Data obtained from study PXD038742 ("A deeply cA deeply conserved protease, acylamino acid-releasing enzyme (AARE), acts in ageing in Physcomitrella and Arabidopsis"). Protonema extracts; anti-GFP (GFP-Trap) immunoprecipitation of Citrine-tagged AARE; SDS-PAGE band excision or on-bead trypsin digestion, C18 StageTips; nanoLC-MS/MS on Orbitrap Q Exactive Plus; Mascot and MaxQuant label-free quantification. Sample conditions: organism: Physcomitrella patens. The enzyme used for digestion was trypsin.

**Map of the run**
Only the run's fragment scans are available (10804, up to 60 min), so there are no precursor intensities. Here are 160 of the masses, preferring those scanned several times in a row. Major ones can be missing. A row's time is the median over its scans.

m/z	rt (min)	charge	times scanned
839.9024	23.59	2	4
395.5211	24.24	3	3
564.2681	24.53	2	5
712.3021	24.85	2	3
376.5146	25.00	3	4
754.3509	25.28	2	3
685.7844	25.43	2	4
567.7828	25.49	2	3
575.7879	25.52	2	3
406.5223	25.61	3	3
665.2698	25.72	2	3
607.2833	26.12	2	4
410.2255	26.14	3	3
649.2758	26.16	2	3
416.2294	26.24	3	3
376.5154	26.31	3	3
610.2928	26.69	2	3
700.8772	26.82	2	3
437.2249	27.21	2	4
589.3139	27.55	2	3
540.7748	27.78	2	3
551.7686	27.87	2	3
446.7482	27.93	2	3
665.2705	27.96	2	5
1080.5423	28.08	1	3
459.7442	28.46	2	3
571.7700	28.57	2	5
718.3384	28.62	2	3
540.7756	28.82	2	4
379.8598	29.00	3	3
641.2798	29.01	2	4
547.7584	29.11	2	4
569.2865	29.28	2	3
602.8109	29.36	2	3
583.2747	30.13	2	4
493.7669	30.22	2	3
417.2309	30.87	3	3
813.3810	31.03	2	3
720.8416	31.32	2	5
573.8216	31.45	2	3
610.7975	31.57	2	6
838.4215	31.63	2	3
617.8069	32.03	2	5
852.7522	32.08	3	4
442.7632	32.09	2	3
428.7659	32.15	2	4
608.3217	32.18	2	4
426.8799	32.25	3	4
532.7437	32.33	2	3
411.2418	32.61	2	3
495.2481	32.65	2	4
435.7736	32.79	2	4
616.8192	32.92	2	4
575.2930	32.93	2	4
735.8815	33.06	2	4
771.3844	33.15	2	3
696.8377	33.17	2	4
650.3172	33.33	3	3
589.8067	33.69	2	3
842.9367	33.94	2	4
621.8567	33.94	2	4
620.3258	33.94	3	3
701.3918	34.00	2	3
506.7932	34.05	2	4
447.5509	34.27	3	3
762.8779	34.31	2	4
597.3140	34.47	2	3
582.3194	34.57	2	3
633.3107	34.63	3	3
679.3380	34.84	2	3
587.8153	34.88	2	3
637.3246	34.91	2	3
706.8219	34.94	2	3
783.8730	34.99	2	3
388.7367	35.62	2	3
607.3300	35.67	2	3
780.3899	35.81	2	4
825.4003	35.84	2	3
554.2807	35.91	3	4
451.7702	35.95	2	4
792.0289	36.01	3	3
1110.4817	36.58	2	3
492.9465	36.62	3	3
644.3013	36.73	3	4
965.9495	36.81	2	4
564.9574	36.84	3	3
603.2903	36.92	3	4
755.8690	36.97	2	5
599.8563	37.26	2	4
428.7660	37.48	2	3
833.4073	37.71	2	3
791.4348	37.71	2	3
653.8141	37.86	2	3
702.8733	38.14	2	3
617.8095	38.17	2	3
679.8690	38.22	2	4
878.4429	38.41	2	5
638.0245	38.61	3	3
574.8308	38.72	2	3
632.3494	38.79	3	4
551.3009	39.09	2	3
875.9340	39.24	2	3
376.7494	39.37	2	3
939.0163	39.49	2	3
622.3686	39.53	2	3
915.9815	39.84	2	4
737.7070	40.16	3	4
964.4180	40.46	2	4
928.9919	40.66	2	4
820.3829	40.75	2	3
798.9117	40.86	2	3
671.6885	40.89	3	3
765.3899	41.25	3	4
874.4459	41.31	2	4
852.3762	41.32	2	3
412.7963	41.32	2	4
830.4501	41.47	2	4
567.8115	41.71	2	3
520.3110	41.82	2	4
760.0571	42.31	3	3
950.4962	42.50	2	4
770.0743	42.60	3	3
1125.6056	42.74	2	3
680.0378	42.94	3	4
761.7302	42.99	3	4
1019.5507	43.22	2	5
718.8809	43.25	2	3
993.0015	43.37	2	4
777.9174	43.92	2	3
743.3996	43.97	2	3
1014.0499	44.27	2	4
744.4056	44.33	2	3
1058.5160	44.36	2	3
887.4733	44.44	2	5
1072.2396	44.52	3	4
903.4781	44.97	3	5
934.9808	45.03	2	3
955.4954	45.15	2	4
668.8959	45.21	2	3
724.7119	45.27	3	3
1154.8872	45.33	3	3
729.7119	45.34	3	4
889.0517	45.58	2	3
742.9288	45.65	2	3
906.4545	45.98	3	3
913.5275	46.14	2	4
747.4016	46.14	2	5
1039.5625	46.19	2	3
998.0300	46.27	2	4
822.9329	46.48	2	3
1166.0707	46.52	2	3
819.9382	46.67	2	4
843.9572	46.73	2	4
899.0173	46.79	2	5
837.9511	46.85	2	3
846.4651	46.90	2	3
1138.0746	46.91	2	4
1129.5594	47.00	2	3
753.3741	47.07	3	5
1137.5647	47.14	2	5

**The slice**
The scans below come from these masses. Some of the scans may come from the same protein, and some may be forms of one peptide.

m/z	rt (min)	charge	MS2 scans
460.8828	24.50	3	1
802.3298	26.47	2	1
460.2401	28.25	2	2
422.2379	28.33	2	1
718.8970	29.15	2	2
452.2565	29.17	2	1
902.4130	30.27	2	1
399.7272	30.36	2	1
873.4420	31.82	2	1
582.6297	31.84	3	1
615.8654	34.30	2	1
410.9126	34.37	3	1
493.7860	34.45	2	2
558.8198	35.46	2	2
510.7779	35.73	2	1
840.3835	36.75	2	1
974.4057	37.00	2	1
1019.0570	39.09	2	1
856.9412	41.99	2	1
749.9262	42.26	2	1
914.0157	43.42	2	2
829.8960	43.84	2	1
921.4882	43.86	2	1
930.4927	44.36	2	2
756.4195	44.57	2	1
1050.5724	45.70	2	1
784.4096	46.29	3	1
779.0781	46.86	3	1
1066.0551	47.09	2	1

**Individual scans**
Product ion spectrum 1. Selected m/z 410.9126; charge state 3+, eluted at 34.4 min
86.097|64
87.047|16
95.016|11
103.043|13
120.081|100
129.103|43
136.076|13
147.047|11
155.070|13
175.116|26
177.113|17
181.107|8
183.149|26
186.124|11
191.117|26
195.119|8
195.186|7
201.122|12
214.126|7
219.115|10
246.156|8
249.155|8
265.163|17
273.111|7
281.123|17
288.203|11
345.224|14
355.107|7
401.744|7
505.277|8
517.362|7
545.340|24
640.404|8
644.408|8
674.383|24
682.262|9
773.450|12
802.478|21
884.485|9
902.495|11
What each peak is: 86.097 is immonium L/I, 120.081 is immonium F, 175.116 is y1, 191.117 is a2, 201.122 is internal-SI, 219.115 is b2, 246.156 is y2, 345.224 is y3, 401.744 is y7^2+, 545.340 is y5, 674.383 is y6, 802.478 is y7
Putative peptide: FAPIKESIVAR, 99%

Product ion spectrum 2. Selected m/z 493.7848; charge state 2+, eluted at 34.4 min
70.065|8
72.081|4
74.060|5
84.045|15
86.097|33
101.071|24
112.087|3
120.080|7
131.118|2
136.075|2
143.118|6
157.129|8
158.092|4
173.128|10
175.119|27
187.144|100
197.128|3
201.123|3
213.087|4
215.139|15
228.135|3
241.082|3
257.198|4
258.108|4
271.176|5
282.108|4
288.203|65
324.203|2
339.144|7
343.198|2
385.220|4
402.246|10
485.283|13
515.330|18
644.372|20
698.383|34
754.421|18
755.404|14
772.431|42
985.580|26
What each peak is: 74.060 is a1, 84.045 is immonium E-H2O, 86.097 is immonium L/I, 101.071 is immonium Q, 112.087 is immonium R-NH3, 158.092 is y1-NH3, 175.119 is y1, 187.144 is a2, 197.128 is b2-H2O, 215.139 is b2, 228.135 is internal-LN, 258.108 is internal-QE, 271.176 is y2-NH3, 288.203 is y2, 343.198 is b3, 385.220 is y3-NH3, 402.246 is y3, 515.330 is y4, 644.372 is y5, 754.421 is y6-H2O, 755.404 is y6-NH3, 772.431 is y6
Putative peptide: TLQELNLR, 99%

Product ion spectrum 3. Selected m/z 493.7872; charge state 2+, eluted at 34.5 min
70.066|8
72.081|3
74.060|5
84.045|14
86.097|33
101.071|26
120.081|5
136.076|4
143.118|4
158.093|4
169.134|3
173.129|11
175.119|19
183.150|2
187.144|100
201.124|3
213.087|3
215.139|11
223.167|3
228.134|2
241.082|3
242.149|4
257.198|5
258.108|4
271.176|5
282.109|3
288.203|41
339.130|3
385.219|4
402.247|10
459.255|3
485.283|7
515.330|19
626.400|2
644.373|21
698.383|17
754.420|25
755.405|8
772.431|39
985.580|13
The same precursor as scan 2 and at about the same time. Shared peaks include that scan's b2, y1, y2, y3, y4, y5 and y6.
What each peak is: 74.060 is a1, 84.045 is immonium E-H2O, 86.097 is immonium L/I, 101.071 is immonium Q, 158.093 is y1-NH3, 175.119 is y1, 187.144 is a2, 215.139 is b2, 228.134 is internal-LN, 242.149 is internal-LQ, 258.108 is internal-QE, 271.176 is y2-NH3, 288.203 is y2, 385.219 is y3-NH3, 402.247 is y3, 515.330 is y4, 644.373 is y5, 754.420 is y6-H2O, 755.405 is y6-NH3, 772.431 is y6
Putative peptide: TLQELNLR, 99%

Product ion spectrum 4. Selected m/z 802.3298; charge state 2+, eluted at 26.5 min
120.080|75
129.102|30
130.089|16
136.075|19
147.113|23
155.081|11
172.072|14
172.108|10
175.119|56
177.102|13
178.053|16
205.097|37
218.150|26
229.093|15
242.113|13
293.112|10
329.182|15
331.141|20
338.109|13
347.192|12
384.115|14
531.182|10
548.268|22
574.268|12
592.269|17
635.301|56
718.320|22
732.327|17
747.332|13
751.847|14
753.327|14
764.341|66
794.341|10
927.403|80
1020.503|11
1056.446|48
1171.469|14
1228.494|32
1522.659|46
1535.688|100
What each peak is: 120.080 is immonium F, 129.102 is y1-H2O, 136.075 is immonium Y, 147.113 is y1, 172.072 is internal-GN, 177.102 is a2, 205.097 is b2, 218.150 is y2, 229.093 is internal-GGN, 293.112 is internal-EY, 329.182 is y3-H2O, 347.192 is y3, 531.182 is b6-NH3, 548.268 is y5, 635.301 is y6, 764.341 is y7, 927.403 is y8, 1056.446 is y9, 1171.469 is y10, 1228.494 is y11
Putative peptide: FGGNGDEYESSNEAK, 99%

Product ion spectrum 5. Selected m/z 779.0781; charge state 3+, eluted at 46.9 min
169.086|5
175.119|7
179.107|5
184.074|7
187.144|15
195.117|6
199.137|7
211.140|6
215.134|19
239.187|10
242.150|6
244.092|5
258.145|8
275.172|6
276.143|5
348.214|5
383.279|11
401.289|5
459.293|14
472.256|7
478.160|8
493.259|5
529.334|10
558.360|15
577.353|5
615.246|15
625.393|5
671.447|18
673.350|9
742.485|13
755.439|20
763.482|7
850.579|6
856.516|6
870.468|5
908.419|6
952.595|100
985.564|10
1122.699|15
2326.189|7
What each peak is: 258.145 is y2-NH3, 275.172 is y2, 459.293 is y4, 558.360 is y5, 671.447 is y6, 742.485 is y7, 908.419 is b8, 985.564 is y9
Putative peptide: MSFDEVKAVETLDQAIVALQK, 90%

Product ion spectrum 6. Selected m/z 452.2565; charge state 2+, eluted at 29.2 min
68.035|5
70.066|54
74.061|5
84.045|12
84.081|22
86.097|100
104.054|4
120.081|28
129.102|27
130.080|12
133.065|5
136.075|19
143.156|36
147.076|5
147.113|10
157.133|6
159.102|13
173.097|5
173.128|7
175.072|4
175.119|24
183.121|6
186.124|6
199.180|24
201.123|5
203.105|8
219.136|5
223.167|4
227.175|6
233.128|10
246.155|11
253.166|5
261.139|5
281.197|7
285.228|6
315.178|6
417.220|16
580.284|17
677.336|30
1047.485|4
What each peak is: 70.066 is immonium P, 86.097 is immonium L/I, 136.075 is immonium Y, 175.119 is y1, 199.180 is a2, 227.175 is b2, 246.155 is y2, 417.220 is y4, 580.284 is y5, 677.336 is y6
Putative peptide: IIPYGNAR, 85%

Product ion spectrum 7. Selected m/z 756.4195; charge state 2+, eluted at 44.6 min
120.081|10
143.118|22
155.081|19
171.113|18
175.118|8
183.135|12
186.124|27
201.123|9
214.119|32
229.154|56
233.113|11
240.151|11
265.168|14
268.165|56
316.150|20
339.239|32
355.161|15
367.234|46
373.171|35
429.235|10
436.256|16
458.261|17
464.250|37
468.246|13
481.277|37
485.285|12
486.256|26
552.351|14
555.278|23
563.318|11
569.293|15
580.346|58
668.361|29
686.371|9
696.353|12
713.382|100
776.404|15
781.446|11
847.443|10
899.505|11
What each peak is: 143.118 is a2, 171.113 is b2, 233.113 is y2, 268.165 is internal-PGL, 316.150 is internal-ISD, 355.161 is b4-H2O, 367.234 is internal-VPGL, 373.171 is b4, 429.235 is internal-ISDI, 458.261 is a5, 468.246 is b5-H2O, 481.277 is internal-PGLVN, 486.256 is b5, 580.346 is internal-PGLVNV, 696.353 is y7-NH3, 713.382 is y7, 781.446 is b8-H2O
Putative peptide: GISDIITVPGLVNVD, 90%

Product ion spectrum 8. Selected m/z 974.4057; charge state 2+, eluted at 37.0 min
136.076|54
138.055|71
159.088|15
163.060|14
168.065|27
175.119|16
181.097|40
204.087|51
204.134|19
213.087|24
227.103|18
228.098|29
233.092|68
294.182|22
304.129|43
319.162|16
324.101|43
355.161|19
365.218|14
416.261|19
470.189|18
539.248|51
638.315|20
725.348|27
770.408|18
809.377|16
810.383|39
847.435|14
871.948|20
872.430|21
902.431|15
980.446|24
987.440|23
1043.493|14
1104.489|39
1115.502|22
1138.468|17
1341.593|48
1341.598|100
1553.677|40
What each peak is: 136.076 is immonium Y, 204.134 is y2, 319.162 is y3, 324.101 is b2, 355.161 is internal-PEQ, 470.189 is internal-DPEQ, 539.248 is y5, 638.315 is y6, 725.348 is y7, 987.440 is y9, 1115.502 is y10, 1341.598 is y12, 1553.677 is y14
Putative peptide: YC(cam)APDPEQDFSVGYDGK, 99%

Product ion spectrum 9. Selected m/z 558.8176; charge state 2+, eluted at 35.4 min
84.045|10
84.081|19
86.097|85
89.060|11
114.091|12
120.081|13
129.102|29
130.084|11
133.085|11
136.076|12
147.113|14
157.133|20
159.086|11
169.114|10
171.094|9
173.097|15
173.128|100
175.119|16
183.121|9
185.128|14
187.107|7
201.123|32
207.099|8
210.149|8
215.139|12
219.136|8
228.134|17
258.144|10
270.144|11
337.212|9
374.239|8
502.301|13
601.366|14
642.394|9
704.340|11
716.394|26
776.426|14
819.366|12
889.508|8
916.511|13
What each peak is: 84.045 is immonium Q-NH3, 84.081 is immonium K-NH3, 86.097 is immonium L/I, 129.102 is y1-H2O, 130.084 is y1-NH3, 147.113 is y1, 173.128 is a2, 201.123 is b2, 228.134 is internal-VQ, 258.144 is y2-NH3, 270.144 is b3-H2O, 374.239 is y3, 502.301 is y5, 601.366 is y6, 716.394 is y7, 916.511 is y9
Putative peptide: SLSIDVGAVQK, 99%

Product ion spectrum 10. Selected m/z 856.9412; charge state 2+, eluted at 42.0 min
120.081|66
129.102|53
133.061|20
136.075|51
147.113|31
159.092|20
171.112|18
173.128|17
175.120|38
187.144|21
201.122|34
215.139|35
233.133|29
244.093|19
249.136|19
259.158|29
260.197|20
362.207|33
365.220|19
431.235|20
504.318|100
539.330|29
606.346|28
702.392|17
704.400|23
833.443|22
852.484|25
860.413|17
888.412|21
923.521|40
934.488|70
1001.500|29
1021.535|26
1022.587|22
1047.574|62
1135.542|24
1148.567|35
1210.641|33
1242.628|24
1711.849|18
What each peak is: 120.081 is immonium F, 129.102 is y1-H2O, 136.075 is immonium Y, 147.113 is y1, 173.128 is a2, 187.144 is internal-LT-CO, 201.122 is b2, 215.139 is internal-LT, 260.197 is y2, 504.318 is y4, 704.400 is y6, 833.443 is y7, 934.488 is y8, 1047.574 is y9, 1210.641 is y10
Putative peptide: LSSNTYLTEAEPFLK, 99%

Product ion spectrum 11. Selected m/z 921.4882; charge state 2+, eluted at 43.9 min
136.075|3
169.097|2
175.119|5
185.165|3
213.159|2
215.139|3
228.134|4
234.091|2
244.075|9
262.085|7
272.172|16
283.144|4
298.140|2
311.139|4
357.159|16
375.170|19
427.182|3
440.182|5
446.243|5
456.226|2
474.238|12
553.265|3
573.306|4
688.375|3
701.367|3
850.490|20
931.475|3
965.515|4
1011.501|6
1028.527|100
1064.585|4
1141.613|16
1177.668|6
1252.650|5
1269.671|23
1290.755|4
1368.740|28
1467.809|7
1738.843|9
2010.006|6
What each peak is: 175.119 is y1, 185.165 is internal-LV-CO, 213.159 is internal-LV, 215.139 is internal-TL, 228.134 is internal-VQ, 234.091 is a2, 244.075 is b2-H2O, 262.085 is b2, 357.159 is b3-H2O, 375.170 is b3, 446.243 is a4, 456.226 is b4-H2O, 474.238 is b4, 573.306 is b5, 688.375 is y7, 701.367 is b6, 931.475 is y9, 1011.501 is y10-NH3, 1028.527 is y10, 1141.613 is y11, 1252.650 is y12-NH3, 1269.671 is y12, 1368.740 is y13, 1467.809 is y14
Putative peptide: C(cam)TLVVQIPGWSGLANAR, 99%

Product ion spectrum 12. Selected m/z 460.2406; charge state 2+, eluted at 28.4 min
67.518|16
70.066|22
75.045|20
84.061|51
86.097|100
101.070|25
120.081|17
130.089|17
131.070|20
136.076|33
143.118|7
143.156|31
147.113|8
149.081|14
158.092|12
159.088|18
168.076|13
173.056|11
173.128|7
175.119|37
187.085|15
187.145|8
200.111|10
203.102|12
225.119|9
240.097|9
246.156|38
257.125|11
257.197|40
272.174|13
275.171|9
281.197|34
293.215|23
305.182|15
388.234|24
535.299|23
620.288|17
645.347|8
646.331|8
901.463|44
What each peak is: 101.070 is a1, 120.081 is immonium F, 158.092 is a2, 168.076 is b2-H2O, 175.119 is y1, 240.097 is b3-NH3, 257.125 is b3, 388.234 is y3, 535.299 is y4, 646.331 is y5-NH3
Putative peptide: QGAQFNVR, 98%

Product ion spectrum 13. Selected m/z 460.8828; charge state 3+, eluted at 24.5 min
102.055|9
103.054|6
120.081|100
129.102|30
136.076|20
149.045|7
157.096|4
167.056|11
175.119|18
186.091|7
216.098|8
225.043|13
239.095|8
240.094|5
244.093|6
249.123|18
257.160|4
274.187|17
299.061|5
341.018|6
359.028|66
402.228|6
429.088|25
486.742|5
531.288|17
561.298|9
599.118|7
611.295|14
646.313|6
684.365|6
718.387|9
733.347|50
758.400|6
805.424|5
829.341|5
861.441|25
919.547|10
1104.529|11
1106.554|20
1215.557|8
What each peak is: 102.055 is immonium E, 120.081 is immonium F, 175.119 is y1, 216.098 is internal-EN-CO, 244.093 is internal-EN, 249.123 is a2, 257.160 is y2-NH3, 274.187 is y2, 486.742 is y8-H2O^2+, 531.288 is y4, 646.313 is y5, 733.347 is y6, 861.441 is y7, 1104.529 is y9, 1215.557 is y10-H2O
Putative peptide: FENEKSDQEVR, 98%

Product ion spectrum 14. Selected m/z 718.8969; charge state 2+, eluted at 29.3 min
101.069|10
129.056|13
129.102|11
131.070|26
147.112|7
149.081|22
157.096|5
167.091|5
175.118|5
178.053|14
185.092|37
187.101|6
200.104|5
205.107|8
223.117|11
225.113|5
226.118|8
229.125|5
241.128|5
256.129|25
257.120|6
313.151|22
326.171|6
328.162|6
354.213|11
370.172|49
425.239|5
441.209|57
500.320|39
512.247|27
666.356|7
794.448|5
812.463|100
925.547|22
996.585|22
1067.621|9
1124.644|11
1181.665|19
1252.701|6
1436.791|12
What each peak is: no ion series assigned
Putative peptide: no peptide assigned

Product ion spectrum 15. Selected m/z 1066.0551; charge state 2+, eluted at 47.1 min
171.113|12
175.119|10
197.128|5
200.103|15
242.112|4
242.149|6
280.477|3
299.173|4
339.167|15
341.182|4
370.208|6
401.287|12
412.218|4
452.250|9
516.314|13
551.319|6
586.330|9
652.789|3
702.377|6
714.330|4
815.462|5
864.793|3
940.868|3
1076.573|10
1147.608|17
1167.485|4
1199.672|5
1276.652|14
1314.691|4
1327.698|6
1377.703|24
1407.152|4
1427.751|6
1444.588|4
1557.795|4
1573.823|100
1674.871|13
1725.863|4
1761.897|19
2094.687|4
What each peak is: 171.113 is b2, 175.119 is y1, 197.128 is internal-PV, 200.103 is internal-AQ, 242.149 is b3, 299.173 is internal-VAQ, 370.208 is b4, 401.287 is y3, 516.314 is y4, 702.377 is y6, 815.462 is y7, 1076.573 is y9, 1147.608 is y10, 1276.652 is y11, 1377.703 is y12, 1573.823 is y14, 1674.871 is y15, 1761.897 is y16
Putative peptide: AVAQSTPVTEAFNLADDILR, 99%

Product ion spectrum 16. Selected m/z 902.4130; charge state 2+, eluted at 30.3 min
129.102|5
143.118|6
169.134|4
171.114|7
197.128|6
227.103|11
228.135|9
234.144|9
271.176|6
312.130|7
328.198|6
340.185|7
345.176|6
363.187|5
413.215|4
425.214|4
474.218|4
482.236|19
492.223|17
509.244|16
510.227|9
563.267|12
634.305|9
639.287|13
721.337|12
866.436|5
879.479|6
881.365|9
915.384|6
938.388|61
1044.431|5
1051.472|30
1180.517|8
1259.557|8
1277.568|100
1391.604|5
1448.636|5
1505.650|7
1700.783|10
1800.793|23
What each peak is: 129.102 is y1-H2O, 143.118 is a2, 171.114 is b2, 227.103 is internal-PE, 228.135 is b3, 234.144 is y2, 340.185 is internal-PEI, 345.176 is y3-H2O, 363.187 is y3, 413.215 is b6, 474.218 is y4-H2O, 509.244 is b7-H2O, 510.227 is b7-NH3, 563.267 is y5, 634.305 is y6, 639.287 is y12^2+, 721.337 is y7, 866.436 is b10, 881.365 is y8, 938.388 is y9, 1051.472 is y10, 1180.517 is y11, 1259.557 is y12-H2O, 1277.568 is y12, 1391.604 is y13, 1448.636 is y14, 1505.650 is y15
Putative peptide: GLGAGGNPEIGC(cam)SAAEESK, 99%

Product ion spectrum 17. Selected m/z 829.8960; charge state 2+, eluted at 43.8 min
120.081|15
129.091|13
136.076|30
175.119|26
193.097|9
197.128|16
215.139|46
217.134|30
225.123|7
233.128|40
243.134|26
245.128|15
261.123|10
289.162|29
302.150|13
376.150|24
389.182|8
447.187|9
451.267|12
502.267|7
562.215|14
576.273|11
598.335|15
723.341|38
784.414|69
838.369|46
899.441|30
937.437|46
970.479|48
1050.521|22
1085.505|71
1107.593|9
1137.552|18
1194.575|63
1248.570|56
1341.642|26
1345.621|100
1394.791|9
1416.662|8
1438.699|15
What each peak is: 120.081 is immonium F, 136.076 is immonium Y, 175.119 is y1, 193.097 is a2, 289.162 is y2, 302.150 is internal-PFG, 389.182 is internal-PFGS, 502.267 is internal-PFGSL, 576.273 is y5, 723.341 is y6, 838.369 is y7, 937.437 is y8, 1050.521 is y9, 1137.552 is y10, 1194.575 is y11, 1341.642 is y12, 1438.699 is y13
Putative peptide: GYPFGSLVDFATDNR, 99%
Further peaks fit a co-eluting peptide: ELAPYDADWFYIR/2 at m/z 829.90, with 243.134 is b2, 451.267 is y3, 598.335 is y4, 784.414 is y5, 899.441 is y6, 970.479 is y7, 1085.505 is y8, 1248.570 is y9, 1345.621 is y10, 1416.662 is y11

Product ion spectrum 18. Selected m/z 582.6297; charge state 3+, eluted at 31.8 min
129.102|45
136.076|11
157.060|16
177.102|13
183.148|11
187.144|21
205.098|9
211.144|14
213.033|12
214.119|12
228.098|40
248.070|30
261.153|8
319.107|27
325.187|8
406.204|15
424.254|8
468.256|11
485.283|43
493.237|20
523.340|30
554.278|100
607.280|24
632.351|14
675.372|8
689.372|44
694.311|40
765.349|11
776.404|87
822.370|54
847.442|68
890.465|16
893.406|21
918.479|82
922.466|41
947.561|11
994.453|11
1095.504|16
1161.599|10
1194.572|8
What each peak is: 325.187 is internal-NPL, 406.204 is y4, 424.254 is internal-VNPL, 493.237 is y5, 607.280 is y6, 694.311 is y7, 765.349 is y8, 822.370 is y9, 893.406 is y10, 994.453 is y11, 1095.504 is y12, 1194.572 is y13
Putative peptide: GAVNPLVTTAGASNSSGSR, 99%

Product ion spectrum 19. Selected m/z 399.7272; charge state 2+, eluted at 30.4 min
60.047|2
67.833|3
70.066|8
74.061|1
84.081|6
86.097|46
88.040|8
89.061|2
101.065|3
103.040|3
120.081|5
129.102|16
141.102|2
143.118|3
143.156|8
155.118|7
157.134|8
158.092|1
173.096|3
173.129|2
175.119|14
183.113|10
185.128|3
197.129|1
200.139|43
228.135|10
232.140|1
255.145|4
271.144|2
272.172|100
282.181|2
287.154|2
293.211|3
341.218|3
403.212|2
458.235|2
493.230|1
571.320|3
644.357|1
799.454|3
What each peak is: 70.066 is immonium P, 86.097 is immonium L/I, 88.040 is immonium D, 157.134 is internal-LA-CO, 158.092 is y1-NH3, 175.119 is y1, 185.128 is internal-LA, 200.139 is a2, 228.135 is b2, 255.145 is y2-NH3, 272.172 is y2, 341.218 is b3, 458.235 is y4, 571.320 is y5
Putative peptide: NLLADPR, 85%

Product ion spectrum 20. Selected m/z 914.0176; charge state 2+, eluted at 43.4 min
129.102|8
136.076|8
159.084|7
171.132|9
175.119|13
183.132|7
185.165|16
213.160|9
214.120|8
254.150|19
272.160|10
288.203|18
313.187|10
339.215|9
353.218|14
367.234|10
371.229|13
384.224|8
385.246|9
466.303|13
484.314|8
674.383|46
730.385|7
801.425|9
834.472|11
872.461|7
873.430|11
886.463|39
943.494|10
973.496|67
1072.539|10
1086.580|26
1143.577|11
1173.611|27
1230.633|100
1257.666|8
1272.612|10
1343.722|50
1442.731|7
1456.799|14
What each peak is: 175.119 is y1, 185.165 is a2, 213.160 is b2, 254.150 is internal-IGT-H2O, 272.160 is internal-IGT, 288.203 is y2, 353.218 is b4-H2O, 371.229 is b4, 385.246 is internal-IGTL, 466.303 is b5-H2O, 484.314 is b5, 674.383 is y6, 886.463 is y8, 973.496 is y9, 1086.580 is y10, 1173.611 is y11, 1230.633 is y12, 1343.722 is y13, 1456.799 is y14
Putative peptide: VIGTLLGSISPDGTVEIR, 99%

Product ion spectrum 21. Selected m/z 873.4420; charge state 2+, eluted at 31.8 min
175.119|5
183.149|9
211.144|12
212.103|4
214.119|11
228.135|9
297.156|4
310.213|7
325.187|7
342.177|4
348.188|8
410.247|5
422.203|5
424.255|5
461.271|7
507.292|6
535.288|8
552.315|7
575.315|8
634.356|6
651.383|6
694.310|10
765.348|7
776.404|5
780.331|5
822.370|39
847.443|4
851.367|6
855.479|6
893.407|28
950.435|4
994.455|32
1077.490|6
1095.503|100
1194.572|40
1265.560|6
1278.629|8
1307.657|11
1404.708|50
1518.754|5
The same neutral mass as scan 18, at another charge and at about the same time. Recurring here: that scan's y7, y8, y9, y10, y11, y12 and y13.
What each peak is: 175.119 is y1, 183.149 is internal-PL-CO, 211.144 is internal-PL, 212.103 is internal-NP, 214.119 is internal-VN, 228.135 is b3, 310.213 is internal-PLV, 325.187 is internal-NPL, 342.177 is b4, 422.203 is b5-NH3, 424.255 is internal-VNPL, 535.288 is b6-NH3, 552.315 is b6, 634.356 is b7-NH3, 651.383 is b7, 694.310 is y7, 765.348 is y8, 822.370 is y9, 893.407 is y10, 994.455 is y11, 1077.490 is y12-H2O, 1095.503 is y12, 1194.572 is y13, 1307.657 is y14, 1404.708 is y15, 1518.754 is y16
Putative peptide: GAVNPLVTTAGASNSSGSR, 99%

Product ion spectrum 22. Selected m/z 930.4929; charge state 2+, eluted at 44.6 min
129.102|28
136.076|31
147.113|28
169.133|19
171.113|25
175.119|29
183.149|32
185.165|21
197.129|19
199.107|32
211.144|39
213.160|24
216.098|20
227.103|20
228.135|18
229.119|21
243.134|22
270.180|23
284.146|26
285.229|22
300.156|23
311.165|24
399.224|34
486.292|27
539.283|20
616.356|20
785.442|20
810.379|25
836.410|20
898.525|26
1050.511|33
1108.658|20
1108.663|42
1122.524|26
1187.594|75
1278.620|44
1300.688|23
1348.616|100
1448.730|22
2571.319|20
What each peak is: 129.102 is y1-H2O, 147.113 is y1, 185.165 is a2, 213.160 is b2, 270.180 is b3, 836.410 is y7, 1050.511 is y9, 1278.620 is y11, 1448.730 is y13
Putative peptide: LVGAAGIDIDVDDFLAQK, 90%

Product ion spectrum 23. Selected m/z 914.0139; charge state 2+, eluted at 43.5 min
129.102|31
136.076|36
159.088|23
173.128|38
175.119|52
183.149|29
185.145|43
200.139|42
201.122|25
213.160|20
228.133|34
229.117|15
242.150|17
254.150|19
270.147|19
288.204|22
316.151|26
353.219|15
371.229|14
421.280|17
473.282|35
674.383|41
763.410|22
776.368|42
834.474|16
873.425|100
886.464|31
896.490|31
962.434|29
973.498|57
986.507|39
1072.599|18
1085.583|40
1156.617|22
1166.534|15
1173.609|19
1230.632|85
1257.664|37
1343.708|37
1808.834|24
Same precursor as scan 20 and at about the same time. Shared peaks include that scan's y1, y2, y6, y8, y9, y11, y12 and y13.
What each peak is: 175.119 is y1, 213.160 is b2, 288.204 is y2, 353.219 is b4-H2O, 371.229 is b4, 674.383 is y6, 886.464 is y8, 973.498 is y9, 1173.609 is y11, 1230.632 is y12, 1343.708 is y13
Putative peptide: VIGTLLGSISPDGTVEIR, 99%

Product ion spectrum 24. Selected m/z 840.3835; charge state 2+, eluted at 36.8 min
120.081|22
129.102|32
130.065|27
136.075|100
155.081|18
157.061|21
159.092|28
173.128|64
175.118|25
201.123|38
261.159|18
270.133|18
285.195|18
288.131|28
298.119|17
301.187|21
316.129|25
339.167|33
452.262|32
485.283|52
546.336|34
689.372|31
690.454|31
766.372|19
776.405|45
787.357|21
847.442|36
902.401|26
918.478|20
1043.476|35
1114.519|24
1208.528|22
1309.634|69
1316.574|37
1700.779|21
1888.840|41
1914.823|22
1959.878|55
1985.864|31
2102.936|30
What each peak is: 129.102 is y1-H2O, 136.075 is immonium Y, 173.128 is a2, 201.123 is b2, 766.372 is y6, 1043.476 is y8, 1114.519 is y9, 1316.574 is y11
Putative peptide: SLYSDANYDLNNYK, 90%

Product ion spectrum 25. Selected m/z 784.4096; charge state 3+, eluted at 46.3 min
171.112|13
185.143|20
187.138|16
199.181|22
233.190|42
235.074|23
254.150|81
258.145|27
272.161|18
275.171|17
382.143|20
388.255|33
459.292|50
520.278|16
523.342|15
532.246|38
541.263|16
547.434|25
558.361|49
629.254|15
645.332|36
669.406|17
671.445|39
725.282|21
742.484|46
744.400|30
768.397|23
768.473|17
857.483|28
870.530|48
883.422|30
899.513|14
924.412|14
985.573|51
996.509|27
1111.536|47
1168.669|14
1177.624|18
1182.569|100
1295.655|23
Against scan 5, the neutral mass is about 15.99 Da heavier. Shared peaks include that scan's y2, y4, y5, y6, y7 and y9. Moved by the same mass: scan 5's b8 to 924.412.
What each peak is: 235.074 is b2, 258.145 is y2-NH3, 275.171 is y2, 382.143 is b3, 388.255 is y3, 459.292 is y4, 558.361 is y5, 671.445 is y6, 725.282 is b6, 742.484 is y7, 924.412 is b8, 985.573 is y9
Putative peptide: M(ox)SFDEVKAVETLDQAIVALQK, 99%

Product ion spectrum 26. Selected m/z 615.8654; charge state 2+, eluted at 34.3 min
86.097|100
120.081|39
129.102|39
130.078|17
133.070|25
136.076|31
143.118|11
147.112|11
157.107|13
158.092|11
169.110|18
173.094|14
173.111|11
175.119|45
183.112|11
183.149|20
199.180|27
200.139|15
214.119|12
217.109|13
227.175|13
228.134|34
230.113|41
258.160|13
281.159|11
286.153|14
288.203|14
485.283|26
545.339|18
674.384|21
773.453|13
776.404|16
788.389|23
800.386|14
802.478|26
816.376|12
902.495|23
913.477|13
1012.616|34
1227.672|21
The same neutral mass as scan 1, in a different charge state and at about the same time. Recurring here: scan 1's y1, y5, y6 and y7.
What each peak is: 86.097 is immonium L/I, 120.081 is immonium F, 157.107 is y1-H2O, 158.092 is y1-NH3, 175.119 is y1, 545.339 is y5, 674.384 is y6, 802.478 is y7, 1012.616 is y9
Putative peptide: FAPIKESIVAR, 99%

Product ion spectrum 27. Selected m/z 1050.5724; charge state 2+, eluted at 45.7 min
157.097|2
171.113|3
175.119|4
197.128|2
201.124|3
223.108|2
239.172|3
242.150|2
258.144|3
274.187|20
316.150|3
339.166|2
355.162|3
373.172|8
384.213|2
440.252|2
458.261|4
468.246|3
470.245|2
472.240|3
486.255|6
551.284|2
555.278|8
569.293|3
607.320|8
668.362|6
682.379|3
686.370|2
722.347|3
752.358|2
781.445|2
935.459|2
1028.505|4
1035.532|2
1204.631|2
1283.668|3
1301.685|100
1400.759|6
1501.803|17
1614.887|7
Compared with scan 7, the neutral mass is about 588.31 Da heavier. The peaks in common include scan 7's b2, b4 and b5. Shifted by that mass: that scan's y7 to 1301.685 (y12 here).
What each peak is: 171.113 is b2, 175.119 is y1, 197.128 is internal-VP, 201.124 is internal-IS, 258.144 is b3, 274.187 is y2, 316.150 is internal-ISD, 355.162 is b4-H2O, 373.172 is b4, 458.261 is a5, 468.246 is b5-H2O, 486.255 is b5, 607.320 is y5, 682.379 is b7-H2O, 722.347 is y6, 781.445 is b8-H2O, 935.459 is y8, 1204.631 is y11, 1283.668 is y12-H2O, 1301.685 is y12, 1400.759 is y13, 1501.803 is y14, 1614.887 is y15
Putative peptide: GISDIITVPGLVNVDFADVR, 99%

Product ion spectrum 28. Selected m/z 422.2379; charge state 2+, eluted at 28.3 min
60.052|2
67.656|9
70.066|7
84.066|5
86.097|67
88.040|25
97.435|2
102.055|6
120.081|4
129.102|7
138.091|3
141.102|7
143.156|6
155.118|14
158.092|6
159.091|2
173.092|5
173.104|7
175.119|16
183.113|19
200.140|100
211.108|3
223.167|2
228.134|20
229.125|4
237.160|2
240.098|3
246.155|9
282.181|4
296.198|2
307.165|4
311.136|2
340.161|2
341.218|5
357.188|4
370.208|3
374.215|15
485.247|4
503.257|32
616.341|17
What each peak is: 86.097 is immonium L/I, 102.055 is immonium E, 158.092 is y1-NH3, 175.119 is y1, 200.140 is a2, 211.108 is b2-NH3, 228.134 is b2, 246.155 is y2, 341.218 is b3, 357.188 is y3-NH3, 374.215 is y3, 485.247 is y4-H2O, 503.257 is y4, 616.341 is y5
Putative peptide: NLIEQAR, 99%

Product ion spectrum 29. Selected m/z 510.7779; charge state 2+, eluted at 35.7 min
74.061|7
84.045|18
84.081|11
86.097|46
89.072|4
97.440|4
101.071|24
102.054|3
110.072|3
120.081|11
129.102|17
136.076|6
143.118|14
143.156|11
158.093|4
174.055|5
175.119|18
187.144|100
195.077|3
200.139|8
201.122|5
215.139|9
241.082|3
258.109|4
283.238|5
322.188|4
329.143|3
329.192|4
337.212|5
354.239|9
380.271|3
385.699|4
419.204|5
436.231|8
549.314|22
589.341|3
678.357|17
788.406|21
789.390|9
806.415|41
What each peak is: 74.061 is a1, 84.045 is immonium E-H2O, 86.097 is immonium L/I, 101.071 is immonium Q, 102.054 is immonium E, 120.081 is immonium F, 158.093 is y1-NH3, 175.119 is y1, 187.144 is a2, 215.139 is b2, 258.109 is internal-QE, 322.188 is y2, 419.204 is y3-NH3, 436.231 is y3, 549.314 is y4, 678.357 is y5, 788.406 is y6-H2O, 789.390 is y6-NH3, 806.415 is y6
Putative peptide: TLQELNFR, 99%

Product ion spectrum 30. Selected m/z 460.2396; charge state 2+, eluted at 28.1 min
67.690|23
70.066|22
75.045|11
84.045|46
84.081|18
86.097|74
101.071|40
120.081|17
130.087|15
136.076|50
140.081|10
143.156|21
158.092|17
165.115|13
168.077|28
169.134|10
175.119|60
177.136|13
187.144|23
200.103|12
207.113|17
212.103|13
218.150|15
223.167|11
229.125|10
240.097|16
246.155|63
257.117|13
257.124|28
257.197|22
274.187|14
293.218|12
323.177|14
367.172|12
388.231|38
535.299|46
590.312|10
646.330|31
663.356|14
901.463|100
Same precursor as scan 12 and at about the same time. Shared peaks include that scan's b3, y1, y3 and y4.
What each peak is: 84.045 is immonium Q-NH3, 101.071 is a1, 120.081 is immonium F, 158.092 is a2, 168.077 is b2-H2O, 175.119 is y1, 240.097 is b3-NH3, 257.124 is b3, 274.187 is y2, 367.172 is b4-H2O, 388.231 is y3, 535.299 is y4, 646.330 is y5-NH3, 663.356 is y5
Putative peptide: QGAQFNVR, 99%

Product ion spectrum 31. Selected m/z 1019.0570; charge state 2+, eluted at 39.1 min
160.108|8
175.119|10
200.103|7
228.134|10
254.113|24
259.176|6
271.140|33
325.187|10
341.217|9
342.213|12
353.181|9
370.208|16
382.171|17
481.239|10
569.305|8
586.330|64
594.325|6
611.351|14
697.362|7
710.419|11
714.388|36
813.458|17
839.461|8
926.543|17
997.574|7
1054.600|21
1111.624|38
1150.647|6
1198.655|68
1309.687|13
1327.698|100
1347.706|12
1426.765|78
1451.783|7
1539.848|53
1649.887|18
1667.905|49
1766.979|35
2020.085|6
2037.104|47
What each peak is: no ion series assigned
Putative peptide: no confident match

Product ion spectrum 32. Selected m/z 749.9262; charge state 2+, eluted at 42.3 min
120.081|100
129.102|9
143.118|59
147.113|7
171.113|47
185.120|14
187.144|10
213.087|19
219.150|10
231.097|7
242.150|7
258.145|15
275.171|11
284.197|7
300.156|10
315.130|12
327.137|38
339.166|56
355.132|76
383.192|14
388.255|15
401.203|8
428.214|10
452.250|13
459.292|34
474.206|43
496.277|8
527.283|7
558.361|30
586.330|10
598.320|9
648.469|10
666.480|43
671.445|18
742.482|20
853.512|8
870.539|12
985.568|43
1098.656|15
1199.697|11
Against scan 5, the neutral mass is about 836.37 Da lighter. Shared peaks include that scan's y2, y4, y5, y6, y7 and y9.
What each peak is: 129.102 is y1-H2O, 143.118 is a2, 147.113 is y1, 171.113 is b2, 213.087 is internal-ET-H2O, 231.097 is internal-ET, 242.150 is internal-LQ, 258.145 is y2-NH3, 275.171 is y2, 284.197 is internal-AIV, 300.156 is b3, 315.130 is internal-DQA, 383.192 is b4-H2O, 388.255 is y3, 401.203 is b4, 428.214 is internal-LDQA, 459.292 is y4, 496.277 is b5-H2O, 558.361 is y5, 671.445 is y6, 742.482 is y7, 853.512 is y8-NH3, 870.539 is y8, 985.568 is y9, 1098.656 is y10, 1199.697 is y11
Putative peptide: AVETLDQAIVALQK, 99%

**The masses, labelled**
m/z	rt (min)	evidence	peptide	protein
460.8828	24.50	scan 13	FENEKSDQEVR	tRNA ligase phosphodiesterase domain-containing protein (A0A7I4CXU8)
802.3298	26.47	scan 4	FGGNGDEYESSNEAK	ftsZ 2-2
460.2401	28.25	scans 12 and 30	QGAQFNVR	CREG-like beta-barrel domain-containing protein (A0A2K1IXC8)
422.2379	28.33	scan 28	NLIEQAR	CREG-like beta-barrel domain-containing protein (A0A2K1IXC8)
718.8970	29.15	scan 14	unassigned	-
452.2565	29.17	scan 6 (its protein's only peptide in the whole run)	IIPYGNAR	Gamma-interferon-inducible lysosomal thiol reductase (A0A7I4EBW8) (rests on one peptide)
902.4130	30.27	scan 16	GLGAGGNPEIGC(cam)SAAEESK	ftsZ 2-2
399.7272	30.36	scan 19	NLLADPR	CREG-like beta-barrel domain-containing protein (A0A2K1IXC8)
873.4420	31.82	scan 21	GAVNPLVTTAGASNSSGSR	CREG-like beta-barrel domain-containing protein (A0A2K1IXC8)
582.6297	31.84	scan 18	GAVNPLVTTAGASNSSGSR	CREG-like beta-barrel domain-containing protein (A0A2K1IXC8)
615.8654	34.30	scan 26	FAPIKESIVAR	THI1-1 (or a close relative)
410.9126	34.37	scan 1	FAPIKESIVAR	THI1-1 (or a close relative)
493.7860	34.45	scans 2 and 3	TLQELNLR	CREG-like beta-barrel domain-containing protein (A0A2K1IXC8)
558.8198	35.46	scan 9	SLSIDVGAVQK	Uncharacterized protein (A0A2K1JT83)
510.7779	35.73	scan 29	TLQELNFR	a variant or close relative of CREG-like beta-barrel domain-containing protein (A0A2K1IXC8)
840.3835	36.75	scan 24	SLYSDANYDLNNYK	THI1-1 (or a close relative)
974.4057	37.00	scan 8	YC(cam)APDPEQDFSVGYDGK	Uncharacterized protein (A0A2K1JT83)
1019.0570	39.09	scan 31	unassigned	-
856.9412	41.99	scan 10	LSSNTYLTEAEPFLK	tRNA ligase phosphodiesterase domain-containing protein (A0A7I4CXU8)
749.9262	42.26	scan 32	AVETLDQAIVALQK	CREG-like beta-barrel domain-containing protein (A0A2K1IXC8)
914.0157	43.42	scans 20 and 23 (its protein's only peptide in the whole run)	VIGTLLGSISPDGTVEIR	Eukaryotic translation initiation factor 3 subunit F (A0A7I4FTY4) (rests on one peptide)
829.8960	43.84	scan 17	GYPFGSLVDFATDNR	CREG-like beta-barrel domain-containing protein (A0A2K1IXC8)
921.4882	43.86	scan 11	C(cam)TLVVQIPGWSGLANAR	CREG-like beta-barrel domain-containing protein (A0A2K1IXC8)
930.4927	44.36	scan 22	LVGAAGIDIDVDDFLAQK	tRNA ligase phosphodiesterase domain-containing protein (A0A7I4CXU8)
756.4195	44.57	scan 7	GISDIITVPGLVNVD	ftsZ 2-2
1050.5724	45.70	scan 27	GISDIITVPGLVNVDFADVR	ftsZ 2-2
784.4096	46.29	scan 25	M(ox)SFDEVKAVETLDQAIVALQK	CREG-like beta-barrel domain-containing protein (A0A2K1IXC8)
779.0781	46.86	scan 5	MSFDEVKAVETLDQAIVALQK	CREG-like beta-barrel domain-containing protein (A0A2K1IXC8)
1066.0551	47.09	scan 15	AVAQSTPVTEAFNLADDILR	ftsZ 2-2

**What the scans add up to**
- Scans 1, 24 and 26: 2 peptides of Thiamine thiazole synthase 1, chloroplastic (THI1-1, A9RHX1, Physcomitrium patens). These scans cover residues 53-77 of its 357 residues. Each could also come from a close relative.
- Scans 2, 3, 5, 11, 12, 17, 18, 19, 21, 25, 28, 29, 30 and 32: 10 peptides of CREG-like beta-barrel domain-containing protein (LOC112272674, A0A2K1IXC8, Physcomitrium patens) or of its close relatives.
- Scans 4, 7, 15, 16 and 27: 5 peptides of Plastid division protein FtsZ 2-2 (ftsZ 2-2, Q9LDK5, Physcomitrium patens). These scans cover residues 96-110, 167-185, 271-290 and 295-314 of its 464 residues.
- Scans 8 and 9: 2 peptides of Uncharacterized protein (LOC112288762, A0A2K1JT83, Physcomitrium patens). These scans cover residues 261-277 and 331-341 of its 627 residues.
- Scans 10, 13 and 22: 3 peptides of tRNA ligase phosphodiesterase domain-containing protein (LOC112278260, A0A7I4CXU8, Physcomitrium patens). These scans cover residues 187-197, 683-697 and 709-726 of its 1173 residues.